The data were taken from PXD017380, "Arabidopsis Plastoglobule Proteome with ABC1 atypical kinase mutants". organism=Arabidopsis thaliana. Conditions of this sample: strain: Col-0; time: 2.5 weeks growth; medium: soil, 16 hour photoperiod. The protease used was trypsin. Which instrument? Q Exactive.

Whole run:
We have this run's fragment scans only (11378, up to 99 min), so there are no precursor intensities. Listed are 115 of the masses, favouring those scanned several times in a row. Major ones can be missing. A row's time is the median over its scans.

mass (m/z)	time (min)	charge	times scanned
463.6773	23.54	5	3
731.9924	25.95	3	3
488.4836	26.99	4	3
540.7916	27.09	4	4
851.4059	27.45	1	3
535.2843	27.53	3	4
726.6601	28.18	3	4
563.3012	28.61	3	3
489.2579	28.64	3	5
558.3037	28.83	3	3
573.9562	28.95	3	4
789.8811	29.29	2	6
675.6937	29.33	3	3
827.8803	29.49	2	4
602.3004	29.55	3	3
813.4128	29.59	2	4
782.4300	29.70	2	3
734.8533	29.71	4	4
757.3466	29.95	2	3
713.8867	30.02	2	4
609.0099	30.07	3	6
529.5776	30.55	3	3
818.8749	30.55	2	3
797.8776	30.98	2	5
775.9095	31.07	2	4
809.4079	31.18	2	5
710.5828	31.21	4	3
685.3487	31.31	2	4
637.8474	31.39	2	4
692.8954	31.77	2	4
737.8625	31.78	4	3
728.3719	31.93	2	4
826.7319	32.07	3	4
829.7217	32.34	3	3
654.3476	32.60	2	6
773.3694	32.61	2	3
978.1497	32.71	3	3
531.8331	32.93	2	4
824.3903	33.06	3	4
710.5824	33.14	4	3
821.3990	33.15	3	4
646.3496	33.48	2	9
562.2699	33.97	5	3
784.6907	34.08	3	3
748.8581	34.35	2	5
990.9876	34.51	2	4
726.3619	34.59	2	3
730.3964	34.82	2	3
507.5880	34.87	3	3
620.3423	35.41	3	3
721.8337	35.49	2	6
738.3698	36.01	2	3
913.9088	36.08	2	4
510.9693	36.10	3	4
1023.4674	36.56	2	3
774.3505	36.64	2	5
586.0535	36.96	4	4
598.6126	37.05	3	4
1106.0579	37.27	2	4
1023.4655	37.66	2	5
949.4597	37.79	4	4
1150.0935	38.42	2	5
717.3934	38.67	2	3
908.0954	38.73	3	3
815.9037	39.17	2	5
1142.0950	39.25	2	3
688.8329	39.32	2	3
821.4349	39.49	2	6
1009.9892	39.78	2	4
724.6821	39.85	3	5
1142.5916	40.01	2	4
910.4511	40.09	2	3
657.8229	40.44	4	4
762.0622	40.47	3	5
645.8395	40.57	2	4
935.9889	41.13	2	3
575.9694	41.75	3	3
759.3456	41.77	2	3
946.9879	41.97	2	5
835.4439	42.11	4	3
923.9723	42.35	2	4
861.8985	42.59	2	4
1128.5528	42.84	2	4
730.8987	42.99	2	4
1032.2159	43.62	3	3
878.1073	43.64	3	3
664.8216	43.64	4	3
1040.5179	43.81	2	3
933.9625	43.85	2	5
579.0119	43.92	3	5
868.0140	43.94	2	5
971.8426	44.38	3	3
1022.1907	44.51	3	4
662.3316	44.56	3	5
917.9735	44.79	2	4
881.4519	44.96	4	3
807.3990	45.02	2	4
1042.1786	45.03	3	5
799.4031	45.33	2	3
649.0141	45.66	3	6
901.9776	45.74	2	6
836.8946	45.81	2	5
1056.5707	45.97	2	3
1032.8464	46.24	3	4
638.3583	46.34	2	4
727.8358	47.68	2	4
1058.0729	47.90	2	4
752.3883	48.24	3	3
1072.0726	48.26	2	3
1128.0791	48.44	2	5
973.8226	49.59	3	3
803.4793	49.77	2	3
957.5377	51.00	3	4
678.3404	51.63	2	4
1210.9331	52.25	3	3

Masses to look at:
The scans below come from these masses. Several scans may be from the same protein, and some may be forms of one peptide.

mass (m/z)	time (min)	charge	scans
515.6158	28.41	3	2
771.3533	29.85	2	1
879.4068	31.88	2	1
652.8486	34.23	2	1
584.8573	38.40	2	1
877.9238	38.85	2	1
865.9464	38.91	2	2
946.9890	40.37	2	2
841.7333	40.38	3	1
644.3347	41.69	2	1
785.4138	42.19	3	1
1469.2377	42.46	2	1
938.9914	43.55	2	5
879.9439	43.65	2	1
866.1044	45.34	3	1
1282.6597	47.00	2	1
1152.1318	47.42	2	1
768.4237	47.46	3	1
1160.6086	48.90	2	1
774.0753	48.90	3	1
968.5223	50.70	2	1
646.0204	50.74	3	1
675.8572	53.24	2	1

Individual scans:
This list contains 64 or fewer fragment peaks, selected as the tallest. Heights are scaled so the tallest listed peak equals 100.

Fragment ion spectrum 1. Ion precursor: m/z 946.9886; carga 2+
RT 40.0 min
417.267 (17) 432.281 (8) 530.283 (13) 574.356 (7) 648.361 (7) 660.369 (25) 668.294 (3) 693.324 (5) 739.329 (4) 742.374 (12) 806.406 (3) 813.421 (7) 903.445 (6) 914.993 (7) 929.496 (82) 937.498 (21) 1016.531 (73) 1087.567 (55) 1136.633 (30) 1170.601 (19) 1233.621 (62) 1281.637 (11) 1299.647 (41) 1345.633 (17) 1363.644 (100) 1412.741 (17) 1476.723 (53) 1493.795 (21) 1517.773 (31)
Top candidate: GLVFIEM(+15.99)ASPEEAATALK - fairly high
Fragment assignments: 432.28: y(4), 574.36: y(6), 806.41: b(7), 914.99: precursor-CH4SO²⁺, 929.50: y(9), 1016.53: y(10), 1087.57: y(11), 1170.60: y(12)-CH4SO, 1299.65: y(13)-CH4SO, 1345.63: y(13)-H2O, 1363.64: y(13), 1476.72: y(14)

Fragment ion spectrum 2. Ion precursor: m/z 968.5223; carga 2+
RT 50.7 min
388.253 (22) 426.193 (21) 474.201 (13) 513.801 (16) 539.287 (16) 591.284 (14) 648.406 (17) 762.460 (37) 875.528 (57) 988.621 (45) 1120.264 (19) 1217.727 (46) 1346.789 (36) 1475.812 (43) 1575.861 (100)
Top candidate: VNFTEEDLLINFLAAVK - fairly high
Fragment assignments: 388.25: y(4), 591.28: b(5), 648.41: y(6), 762.46: y(7), 875.53: y(8), 988.62: y(9), 1575.86: y(14)

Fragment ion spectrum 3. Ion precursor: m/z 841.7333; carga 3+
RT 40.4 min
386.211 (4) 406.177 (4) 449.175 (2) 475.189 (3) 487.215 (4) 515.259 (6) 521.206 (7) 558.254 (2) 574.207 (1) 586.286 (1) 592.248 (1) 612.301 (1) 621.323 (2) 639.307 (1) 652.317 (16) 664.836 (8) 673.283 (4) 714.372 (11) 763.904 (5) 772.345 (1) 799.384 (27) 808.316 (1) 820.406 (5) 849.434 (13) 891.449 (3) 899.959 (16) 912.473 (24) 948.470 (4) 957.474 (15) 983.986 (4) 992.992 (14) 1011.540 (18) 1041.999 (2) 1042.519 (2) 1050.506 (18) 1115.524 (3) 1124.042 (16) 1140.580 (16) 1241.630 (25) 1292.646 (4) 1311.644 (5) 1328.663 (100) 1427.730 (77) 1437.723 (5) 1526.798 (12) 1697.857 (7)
Top candidate: EFFDADTGNVVSTEVIFHENPR - high
Fragment assignments: 406.18: b(3)-H2O, 515.26: y(4), 521.21: b(4)-H2O, 621.32: y(10)²⁺, 652.32: y(5), 664.84: y(11)²⁺, 714.37: y(12)²⁺, 763.90: y(13)²⁺, 799.38: y(6), 808.32: b(7)-H2O, 849.43: y(15)²⁺, 891.45: y(16)-NH3²⁺, 899.96: y(16)²⁺, 912.47: y(7), 948.47: y(17)-H2O²⁺, 957.47: y(17)²⁺, 983.99: y(18)-H2O²⁺, 992.99: y(18)²⁺, 1011.54: y(8), 1042.00: y(19)-NH3²⁺, 1050.51: y(19)²⁺, 1115.52: y(20)-NH3²⁺, 1124.04: y(20)²⁺, 1140.58: y(9), 1241.63: y(10), 1311.64: y(11)-NH3, 1328.66: y(11), 1427.73: y(12), 1526.80: y(13), 1697.86: y(15)

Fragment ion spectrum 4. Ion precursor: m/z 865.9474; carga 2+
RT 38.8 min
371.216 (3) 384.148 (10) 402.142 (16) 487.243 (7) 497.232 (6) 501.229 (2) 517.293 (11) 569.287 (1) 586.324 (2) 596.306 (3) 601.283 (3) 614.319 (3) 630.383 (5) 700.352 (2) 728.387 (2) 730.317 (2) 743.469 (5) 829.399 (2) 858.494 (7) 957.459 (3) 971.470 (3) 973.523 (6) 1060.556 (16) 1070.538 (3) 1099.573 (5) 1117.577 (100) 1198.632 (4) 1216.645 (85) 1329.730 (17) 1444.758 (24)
Top candidate: SAGADIVGSDDLIEQIK - high
Fragment assignments: 497.23: b(6)-H2O, 586.32: a(7), 596.31: b(7)-H2O, 614.32: b(7), 630.38: y(5), 743.47: y(6), 858.49: y(7), 973.52: y(8), 1060.56: y(9), 1099.57: y(10)-H2O, 1117.58: y(10), 1198.63: y(11)-H2O, 1216.65: y(11), 1329.73: y(12), 1444.76: y(13)

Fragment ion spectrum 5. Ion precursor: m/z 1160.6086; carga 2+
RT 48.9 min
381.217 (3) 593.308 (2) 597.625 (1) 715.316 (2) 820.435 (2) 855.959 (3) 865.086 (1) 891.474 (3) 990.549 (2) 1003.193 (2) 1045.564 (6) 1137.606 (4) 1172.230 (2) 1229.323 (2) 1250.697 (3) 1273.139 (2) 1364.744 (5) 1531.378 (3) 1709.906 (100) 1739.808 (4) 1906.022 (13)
Top candidate: ETPSPVPTFNLFVANLAFEAR - high
Fragment assignments: 381.22: internal PSPV, 593.31: y(5), 820.44: y(7), 891.47: y(8), 990.55: y(9), 1045.56: y(19)²⁺, 1137.61: y(10), 1250.70: y(11), 1364.74: y(12), 1709.91: y(15), 1906.02: y(17)

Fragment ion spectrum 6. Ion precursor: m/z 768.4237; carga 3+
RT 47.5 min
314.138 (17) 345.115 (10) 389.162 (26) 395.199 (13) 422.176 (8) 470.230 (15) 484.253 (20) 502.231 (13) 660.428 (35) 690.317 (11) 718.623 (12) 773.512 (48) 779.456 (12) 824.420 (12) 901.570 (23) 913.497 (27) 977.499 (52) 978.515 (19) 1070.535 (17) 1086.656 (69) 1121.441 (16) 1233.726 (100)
Top candidate: SSVDLPESVGVFGQQISLSLLK - fairly high
Fragment assignments: 389.16: b(4), 660.43: y(6), 773.51: y(7), 779.46: y(15)-H2O²⁺, 901.57: y(8), 1070.54: b(11), 1086.66: y(10), 1233.73: y(11)

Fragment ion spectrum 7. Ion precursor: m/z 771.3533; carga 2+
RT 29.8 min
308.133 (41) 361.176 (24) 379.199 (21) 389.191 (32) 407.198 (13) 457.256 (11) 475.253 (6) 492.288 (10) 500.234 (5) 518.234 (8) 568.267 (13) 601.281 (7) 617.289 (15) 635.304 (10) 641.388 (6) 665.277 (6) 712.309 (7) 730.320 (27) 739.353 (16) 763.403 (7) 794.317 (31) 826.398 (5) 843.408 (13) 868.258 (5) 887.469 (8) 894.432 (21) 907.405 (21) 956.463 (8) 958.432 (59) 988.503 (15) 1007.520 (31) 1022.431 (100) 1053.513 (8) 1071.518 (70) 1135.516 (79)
Top candidate: YGSVIDIEM(+15.99)SM(+15.99)HK - high
Fragment assignments: 379.20: a(4), 407.20: b(4), 500.23: y(4)-H2O, 518.23: y(4), 568.27: y(9)²⁺, 601.28: y(5)-CH4SO, 617.29: b(6)-H2O, 635.30: b(6), 665.28: y(5), 730.32: y(6)-CH4SO, 739.35: precursor-CH4SO²⁺, 794.32: y(6), 843.41: y(7)-CH4SO, 907.41: y(7), 958.43: y(8)-CH4SO, 1022.43: y(8), 1071.52: y(9)-CH4SO, 1135.52: y(9)

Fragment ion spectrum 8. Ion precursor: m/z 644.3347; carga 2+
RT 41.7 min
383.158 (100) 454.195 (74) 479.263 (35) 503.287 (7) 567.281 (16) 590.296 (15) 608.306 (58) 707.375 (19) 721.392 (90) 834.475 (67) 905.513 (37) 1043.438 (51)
Top candidate: (-17.03)-QAEAALIEFQGK - fairly high
Fragment assignments: 383.16: b(4), 454.20: b(5), 479.26: y(4), 503.29: internal LIEF, 567.28: b(6), 590.30: y(5)-H2O, 608.31: y(5), 721.39: y(6), 834.48: y(7), 905.51: y(8)

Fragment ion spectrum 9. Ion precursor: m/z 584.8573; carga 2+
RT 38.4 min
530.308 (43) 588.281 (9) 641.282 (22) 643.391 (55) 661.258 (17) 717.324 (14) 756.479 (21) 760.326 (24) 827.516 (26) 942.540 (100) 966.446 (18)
Top candidate: LIDALIGIQGR - high
Fragment assignments: 530.31: y(5), 643.39: y(6), 756.48: y(7), 827.52: y(8), 942.54: y(9)

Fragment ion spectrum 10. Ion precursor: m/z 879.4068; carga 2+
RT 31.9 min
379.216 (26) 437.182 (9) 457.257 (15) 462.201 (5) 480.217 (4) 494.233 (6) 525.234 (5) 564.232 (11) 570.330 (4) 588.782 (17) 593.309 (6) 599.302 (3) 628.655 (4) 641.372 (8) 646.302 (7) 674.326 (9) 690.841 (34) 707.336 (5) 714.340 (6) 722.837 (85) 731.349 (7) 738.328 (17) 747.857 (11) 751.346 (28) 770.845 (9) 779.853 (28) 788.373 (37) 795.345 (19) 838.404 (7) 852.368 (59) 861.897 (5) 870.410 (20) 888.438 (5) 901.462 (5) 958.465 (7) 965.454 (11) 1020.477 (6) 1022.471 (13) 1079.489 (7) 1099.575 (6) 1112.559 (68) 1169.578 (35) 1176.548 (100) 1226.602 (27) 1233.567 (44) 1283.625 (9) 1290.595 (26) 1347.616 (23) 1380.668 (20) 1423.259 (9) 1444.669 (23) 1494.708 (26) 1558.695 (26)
Top candidate: AQGGPGGGPGGLGGPM(+15.99)DFGR - high
Fragment assignments: 379.22: y(3), 494.23: y(4), 525.23: b(7), 588.78: y(12)²⁺, 674.33: y(6)-CH4SO, 690.84: y(16)-CH4SO²⁺, 722.84: y(16)²⁺, 731.35: y(7)-CH4SO, 738.33: y(6), 747.86: y(18)-CH4SO²⁺, 751.35: y(17)²⁺, 770.85: y(18)-H2O²⁺, 779.85: y(18)²⁺, 788.37: y(8)-CH4SO, 795.35: y(7), 852.37: y(8), 870.41: precursor-H2O²⁺, 888.44: b(12)-H2O, 965.45: y(9), 1020.48: b(14), 1022.47: y(10), 1079.49: y(11), 1176.55: y(12), 1233.57: y(13), 1290.60: y(14), 1347.62: y(15), 1380.67: y(16)-CH4SO, 1444.67: y(16), 1494.71: y(18)-CH4SO, 1558.70: y(18)

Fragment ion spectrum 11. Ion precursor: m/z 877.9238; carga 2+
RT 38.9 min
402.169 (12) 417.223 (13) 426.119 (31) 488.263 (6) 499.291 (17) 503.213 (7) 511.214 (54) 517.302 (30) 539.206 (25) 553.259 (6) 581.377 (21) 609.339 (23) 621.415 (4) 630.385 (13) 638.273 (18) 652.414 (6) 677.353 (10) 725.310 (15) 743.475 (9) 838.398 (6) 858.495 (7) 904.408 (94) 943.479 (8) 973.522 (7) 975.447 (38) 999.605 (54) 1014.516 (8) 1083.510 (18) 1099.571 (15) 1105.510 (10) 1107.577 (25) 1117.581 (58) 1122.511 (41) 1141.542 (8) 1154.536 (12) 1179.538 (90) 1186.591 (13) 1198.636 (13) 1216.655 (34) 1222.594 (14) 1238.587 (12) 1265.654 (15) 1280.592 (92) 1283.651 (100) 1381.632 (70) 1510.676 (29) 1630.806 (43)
Relative to scan 4, the neutral mass is about 23.95 Da heavier. Shared peaks include that scan's y(5), y(6), y(7), y(8), y(10) and y(11). Moved by the same mass: that scan's b(7) to 638.27.
Top candidate: SAGADIVGSDDLIEQIK, carrying an aluminium ion in place of three protons (+23.958 Da) at an undetermined site - fairly high
Fragment assignments: 426.12: b(5), 499.29: y(4)-H2O, 511.21: a(6), 517.30: y(4), 539.21: b(6), 630.39: y(5), 638.27: b(7), 743.48: y(6), 858.50: y(7), 973.52: y(8), 1099.57: y(10)-H2O, 1117.58: y(10), 1198.64: y(11)-H2O, 1216.66: y(11)

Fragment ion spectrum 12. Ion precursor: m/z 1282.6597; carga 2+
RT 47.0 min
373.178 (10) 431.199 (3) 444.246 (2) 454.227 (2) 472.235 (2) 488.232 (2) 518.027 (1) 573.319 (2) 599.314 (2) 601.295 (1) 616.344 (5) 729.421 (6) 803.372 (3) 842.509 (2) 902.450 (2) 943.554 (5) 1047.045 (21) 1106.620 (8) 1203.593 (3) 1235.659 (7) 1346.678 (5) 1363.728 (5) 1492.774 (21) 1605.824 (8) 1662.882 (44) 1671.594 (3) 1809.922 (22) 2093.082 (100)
Top candidate: VSGEVPWFGIEQEYTLLQQNVK - high
Fragment assignments: 373.18: b(4), 444.25: a(5), 454.23: b(5)-H2O, 472.24: b(5), 488.23: internal PWFG, 599.31: y(5)-NH3, 616.34: y(5), 729.42: y(6), 842.51: y(7), 902.45: b(8), 943.55: y(8), 1047.05: y(17)²⁺, 1106.62: y(9), 1235.66: y(10), 1346.68: y(11)-NH3, 1363.73: y(11), 1492.77: y(12), 1605.82: y(13), 1662.88: y(14), 1809.92: y(15), 2093.08: y(17)

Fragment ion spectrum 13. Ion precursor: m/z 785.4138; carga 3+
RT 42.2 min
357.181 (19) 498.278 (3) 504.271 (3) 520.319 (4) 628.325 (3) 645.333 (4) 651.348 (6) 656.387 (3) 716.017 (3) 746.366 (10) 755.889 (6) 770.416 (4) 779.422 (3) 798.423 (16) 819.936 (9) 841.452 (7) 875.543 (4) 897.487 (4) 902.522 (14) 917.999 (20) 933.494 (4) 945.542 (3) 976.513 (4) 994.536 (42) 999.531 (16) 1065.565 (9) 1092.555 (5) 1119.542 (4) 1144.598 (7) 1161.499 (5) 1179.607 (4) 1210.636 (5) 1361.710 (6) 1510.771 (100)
Top candidate: NELYPVKPSFNAPVFFSLER - high
Fragment assignments: 357.18: b(3), 504.27: y(4), 645.33: b(11)²⁺, 651.35: y(5), 755.89: y(13)²⁺, 798.42: y(6), 819.94: y(14)²⁺, 897.49: y(7), 918.00: y(16)²⁺, 976.51: y(8)-H2O, 994.54: y(8), 999.53: y(17)²⁺, 1065.57: y(9), 1179.61: y(10), 1510.77: y(13)

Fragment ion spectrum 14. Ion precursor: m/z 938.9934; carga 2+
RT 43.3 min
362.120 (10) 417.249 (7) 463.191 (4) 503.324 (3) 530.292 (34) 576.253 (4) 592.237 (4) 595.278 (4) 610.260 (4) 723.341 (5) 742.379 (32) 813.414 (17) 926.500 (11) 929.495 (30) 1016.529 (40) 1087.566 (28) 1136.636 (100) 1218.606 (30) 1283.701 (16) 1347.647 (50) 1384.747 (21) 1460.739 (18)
Against scan 1, this peptide measures about 15.99 Da lighter. Shared peaks include scan 1's y(9), y(10) and y(11). Moved by the same mass: that scan's y(13) to 1347.65, y(14) to 1460.74.
Top candidate: GLVFIEMASPEEAATALK - fairly high
Fragment assignments: 417.25: b(4), 503.32: y(5), 929.50: y(9), 1016.53: y(10), 1087.57: y(11), 1218.61: y(12), 1347.65: y(13), 1460.74: y(14)
Apparently also in the isolation window: YSEITFPILAPDPATNK/2 at m/z 938.99, with 530.29: y(5), 742.38: y(7), 813.41: y(8), 926.50: y(9), 1136.64: y(11), 1283.70: y(12), 1384.75: y(13)

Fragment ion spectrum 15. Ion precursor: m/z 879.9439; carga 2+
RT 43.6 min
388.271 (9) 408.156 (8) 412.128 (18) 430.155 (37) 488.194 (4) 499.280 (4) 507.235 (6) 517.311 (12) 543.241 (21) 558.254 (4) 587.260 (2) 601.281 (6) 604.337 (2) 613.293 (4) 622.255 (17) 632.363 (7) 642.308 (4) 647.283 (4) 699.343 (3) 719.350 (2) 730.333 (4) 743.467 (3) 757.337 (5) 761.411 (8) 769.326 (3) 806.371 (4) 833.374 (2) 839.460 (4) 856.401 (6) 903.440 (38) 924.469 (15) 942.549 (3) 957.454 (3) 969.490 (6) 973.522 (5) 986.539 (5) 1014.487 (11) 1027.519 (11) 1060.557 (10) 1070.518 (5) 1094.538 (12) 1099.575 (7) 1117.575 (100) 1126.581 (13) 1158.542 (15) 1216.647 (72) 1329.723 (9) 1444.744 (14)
Top candidate: (+27.99)-SAGADIVGSDDLIEQIK - very low; or S(+27.99)AGADIVGSDDLIEQIK - very low
The site of the modification is ambiguous.
Fragment assignments under the best match: 430.16: b(5), 499.28: y(4)-H2O, 543.24: b(6), 642.31: b(7), 699.34: b(8), 743.47: y(6), 973.52: y(8), 1060.56: y(9), 1099.58: y(10)-H2O, 1117.58: y(10), 1216.65: y(11), 1329.72: y(12), 1444.74: y(13)

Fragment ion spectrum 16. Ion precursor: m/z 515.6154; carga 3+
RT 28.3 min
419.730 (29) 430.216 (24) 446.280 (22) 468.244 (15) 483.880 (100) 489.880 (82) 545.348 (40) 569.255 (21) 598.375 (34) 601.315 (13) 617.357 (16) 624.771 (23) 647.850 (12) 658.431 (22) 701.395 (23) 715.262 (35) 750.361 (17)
Top candidate: HLDVGNNHLVGTIR - fairly high
Fragment assignments: 446.28: y(4), 545.35: y(5), 647.85: y(12)²⁺, 658.43: y(6), 750.36: b(7)

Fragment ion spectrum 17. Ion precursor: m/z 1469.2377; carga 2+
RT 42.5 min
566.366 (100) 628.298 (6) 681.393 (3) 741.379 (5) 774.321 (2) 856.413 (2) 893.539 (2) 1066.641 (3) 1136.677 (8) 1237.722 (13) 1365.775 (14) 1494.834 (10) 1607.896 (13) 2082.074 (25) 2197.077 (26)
Top candidate: AVAAEADLDTEEDLEQTATAVLDPPKPK - fairly high
Fragment assignments: 566.37: y(5), 628.30: b(7), 681.39: y(6), 741.38: b(8), 856.41: b(9), 893.54: y(8), 1136.68: y(11), 1237.72: y(12), 1365.78: y(13), 1494.83: y(14), 1607.90: y(15), 2082.07: y(19), 2197.08: y(20)

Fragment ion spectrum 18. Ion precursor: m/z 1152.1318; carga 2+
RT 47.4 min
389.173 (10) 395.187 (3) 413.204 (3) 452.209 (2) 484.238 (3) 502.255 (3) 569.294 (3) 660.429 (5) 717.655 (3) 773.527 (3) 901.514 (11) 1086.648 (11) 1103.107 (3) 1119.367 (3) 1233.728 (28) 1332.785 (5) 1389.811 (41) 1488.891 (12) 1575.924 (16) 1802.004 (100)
The same neutral mass as scan 6, in a different charge state and at about the same time. Shared peaks include scan 6's y(6), y(7), y(10) and y(11).
Top candidate: SSVDLPESVGVFGQQISLSLLK - fairly high
Fragment assignments: 389.17: b(4), 413.20: internal PESV, 484.24: b(5)-H2O, 502.26: b(5), 569.29: internal PESVGV, 660.43: y(6), 773.53: y(7), 901.51: y(17)²⁺, 1086.65: y(10), 1233.73: y(11), 1332.79: y(12), 1389.81: y(13), 1488.89: y(14), 1575.92: y(15), 1802.00: y(17)

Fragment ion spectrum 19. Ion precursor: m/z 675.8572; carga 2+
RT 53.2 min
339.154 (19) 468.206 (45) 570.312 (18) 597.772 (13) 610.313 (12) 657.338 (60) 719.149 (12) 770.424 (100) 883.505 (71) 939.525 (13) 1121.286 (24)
Top candidate: (-17.03)-QVAGEILSFFTR - fairly high
Fragment assignments: 468.21: b(5), 570.31: y(4), 657.34: y(5), 770.42: y(6), 883.51: y(7)

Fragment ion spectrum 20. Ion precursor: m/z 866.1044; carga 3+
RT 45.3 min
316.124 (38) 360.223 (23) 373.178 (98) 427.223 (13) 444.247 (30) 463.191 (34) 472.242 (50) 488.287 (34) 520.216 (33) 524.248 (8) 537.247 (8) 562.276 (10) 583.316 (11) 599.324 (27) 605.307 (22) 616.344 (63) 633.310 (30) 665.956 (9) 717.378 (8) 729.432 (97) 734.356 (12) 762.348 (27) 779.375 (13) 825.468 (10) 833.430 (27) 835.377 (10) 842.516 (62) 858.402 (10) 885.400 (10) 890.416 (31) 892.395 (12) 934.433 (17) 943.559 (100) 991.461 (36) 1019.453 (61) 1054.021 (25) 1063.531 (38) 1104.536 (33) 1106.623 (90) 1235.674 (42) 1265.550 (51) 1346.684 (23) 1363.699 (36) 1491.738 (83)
Compared with scan 12, the neutral mass is about 31.99 Da heavier. Shared peaks include that scan's b(5), y(5), y(6), y(7), y(8), y(9), y(10) and y(11). Moved by the same mass: scan 12's b(8) to 934.43.
Top candidate: VSGEVPW(+31.99)FGIEQEYTLLQQNVK - fairly high
Fragment assignments: 360.22: y(3), 373.18: b(4), 444.25: a(5), 472.24: b(5), 488.29: y(4), 599.32: y(5)-NH3, 616.34: y(5), 633.31: internal PW(+31.99)FGI, 729.43: y(6), 762.35: internal PW(+31.99)FGIE, 825.47: y(7)-NH3, 842.52: y(7), 934.43: b(8), 943.56: y(8), 991.46: b(9), 1054.02: y(17)-H2O²⁺, 1104.54: b(10), 1106.62: y(9), 1235.67: y(10), 1346.68: y(11)-NH3, 1363.70: y(11)

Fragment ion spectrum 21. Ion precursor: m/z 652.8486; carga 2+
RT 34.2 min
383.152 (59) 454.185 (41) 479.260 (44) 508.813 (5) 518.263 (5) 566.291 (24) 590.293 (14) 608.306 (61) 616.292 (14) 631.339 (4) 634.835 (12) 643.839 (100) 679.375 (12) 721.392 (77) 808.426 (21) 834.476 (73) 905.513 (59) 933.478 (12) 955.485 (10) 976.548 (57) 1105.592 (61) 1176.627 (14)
Against scan 8, this peptide measures about 17.03 Da heavier. Recurring here: that scan's y(4), y(5), y(6), y(7) and y(8).
Top candidate: QAEAALIEFQGK - high
Fragment assignments: 479.26: y(4), 518.26: internal IEFQ, 566.29: b(6)-H2O, 590.29: y(5)-H2O, 608.31: y(5), 643.84: precursor-H2O²⁺, 679.38: b(7)-H2O, 721.39: y(6), 808.43: b(8)-H2O, 834.48: y(7), 905.51: y(8), 955.49: b(9)-H2O, 976.55: y(9), 1105.59: y(10), 1176.63: y(11)

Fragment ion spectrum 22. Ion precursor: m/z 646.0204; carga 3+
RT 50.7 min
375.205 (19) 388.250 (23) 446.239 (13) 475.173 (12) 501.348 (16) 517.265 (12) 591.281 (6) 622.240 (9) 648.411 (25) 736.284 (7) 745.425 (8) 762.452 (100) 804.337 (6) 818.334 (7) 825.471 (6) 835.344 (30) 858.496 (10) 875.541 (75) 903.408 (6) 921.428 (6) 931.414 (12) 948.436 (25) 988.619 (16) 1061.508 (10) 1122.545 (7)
Same neutral mass as scan 2, in a different charge state and at about the same time. Shared peaks include that scan's b(5), y(4), y(6), y(7), y(8) and y(9).
Top candidate: VNFTEEDLLINFLAAVK - high
Fragment assignments: 375.21: internal INF, 388.25: y(4), 446.24: internal NFLA, 501.35: y(5), 591.28: b(5), 648.41: y(6), 745.43: y(7)-NH3, 762.45: y(7), 818.33: b(7)-NH3, 835.34: b(7), 858.50: y(8)-NH3, 875.54: y(8), 931.41: b(8)-NH3, 948.44: b(8), 988.62: y(9), 1061.51: b(9)

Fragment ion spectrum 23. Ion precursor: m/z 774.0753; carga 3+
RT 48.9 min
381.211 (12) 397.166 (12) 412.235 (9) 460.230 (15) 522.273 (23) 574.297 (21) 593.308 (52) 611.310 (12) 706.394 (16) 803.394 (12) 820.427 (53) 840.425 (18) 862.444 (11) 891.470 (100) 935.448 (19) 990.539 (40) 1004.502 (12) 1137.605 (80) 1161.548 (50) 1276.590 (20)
The same neutral mass as scan 5, in a different charge state and at about the same time. Shared peaks include that scan's y(5), y(7), y(8), y(9) and y(10).
Top candidate: ETPSPVPTFNLFVANLAFEAR - fairly high
Fragment assignments: 397.17: b(4)-H2O, 522.27: y(4), 593.31: y(5), 611.31: b(6), 706.39: y(6), 803.39: y(7)-NH3, 820.43: y(7), 891.47: y(8), 990.54: y(9), 1137.61: y(10)

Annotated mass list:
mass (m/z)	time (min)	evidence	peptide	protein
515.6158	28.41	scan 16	HLDVGNNHLVGTIR	MFB13.23
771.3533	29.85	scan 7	YGSVIDIEM(+15.99)SM(+15.99)HK	hypothetical protein (A0A654FMW9)
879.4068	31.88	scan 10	AQGGPGGGPGGLGGPM(+15.99)DFGR	FTSH1
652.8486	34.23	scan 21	QAEAALIEFQGK	hypothetical protein (A0A654FMW9)
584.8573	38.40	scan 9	LIDALIGIQGR	PAP12
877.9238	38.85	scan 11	SAGADIVGSDDLIEQIK + an aluminium ion in place of three protons (+23.958 Da) (site open)	RPL1
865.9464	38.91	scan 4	SAGADIVGSDDLIEQIK	RPL1
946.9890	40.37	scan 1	GLVFIEM(+15.99)ASPEEAATALK	hypothetical protein (A0A654FMW9)
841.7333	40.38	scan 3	EFFDADTGNVVSTEVIFHENPR	hypothetical protein (A0A654FMW9)
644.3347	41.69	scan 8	(-17.03)-QAEAALIEFQGK	hypothetical protein (A0A654FMW9)
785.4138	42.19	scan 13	NELYPVKPSFNAPVFFSLER	NUDT20
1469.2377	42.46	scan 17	AVAAEADLDTEEDLEQTATAVLDPPKPK	RPL1
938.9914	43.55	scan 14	GLVFIEMASPEEAATALK	hypothetical protein (A0A654FMW9)
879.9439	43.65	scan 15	(+27.99)-SAGADIVGSDDLIEQIK (only a guess)	RPL1, if the peptide is right
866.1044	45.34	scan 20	VSGEVPW(+31.99)FGIEQEYTLLQQNVK	GLN2
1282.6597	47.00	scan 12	VSGEVPWFGIEQEYTLLQQNVK	GLN2
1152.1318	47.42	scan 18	SSVDLPESVGVFGQQISLSLLK	PAP3
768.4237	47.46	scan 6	SSVDLPESVGVFGQQISLSLLK	PAP3
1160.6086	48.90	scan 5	ETPSPVPTFNLFVANLAFEAR	hypothetical protein (A0A654FMW9)
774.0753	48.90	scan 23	ETPSPVPTFNLFVANLAFEAR	hypothetical protein (A0A654FMW9)
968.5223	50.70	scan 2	VNFTEEDLLINFLAAVK	RPL1
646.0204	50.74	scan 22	VNFTEEDLLINFLAAVK	RPL1
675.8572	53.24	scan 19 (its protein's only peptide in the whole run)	(-17.03)-QVAGEILSFFTR	CCB1 (rests on one peptide)

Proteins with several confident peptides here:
- Scans 1, 3, 5, 7, 8, 14, 21 and 23: 5 peptides of hypothetical protein (AN1_LOCUS17500, A0A654FMW9). These scans cover residues 117-129, 135-152, 181-201, 207-228 and 243-254 of its 304 residues.
- Scans 2, 4, 11, 17 and 22: 3 peptides of Large ribosomal subunit protein uL1c (RPL1, Q9LY66). These scans cover residues 71-98, 197-213 and 286-302 of its 346 residues. Scan 15 may belong here too.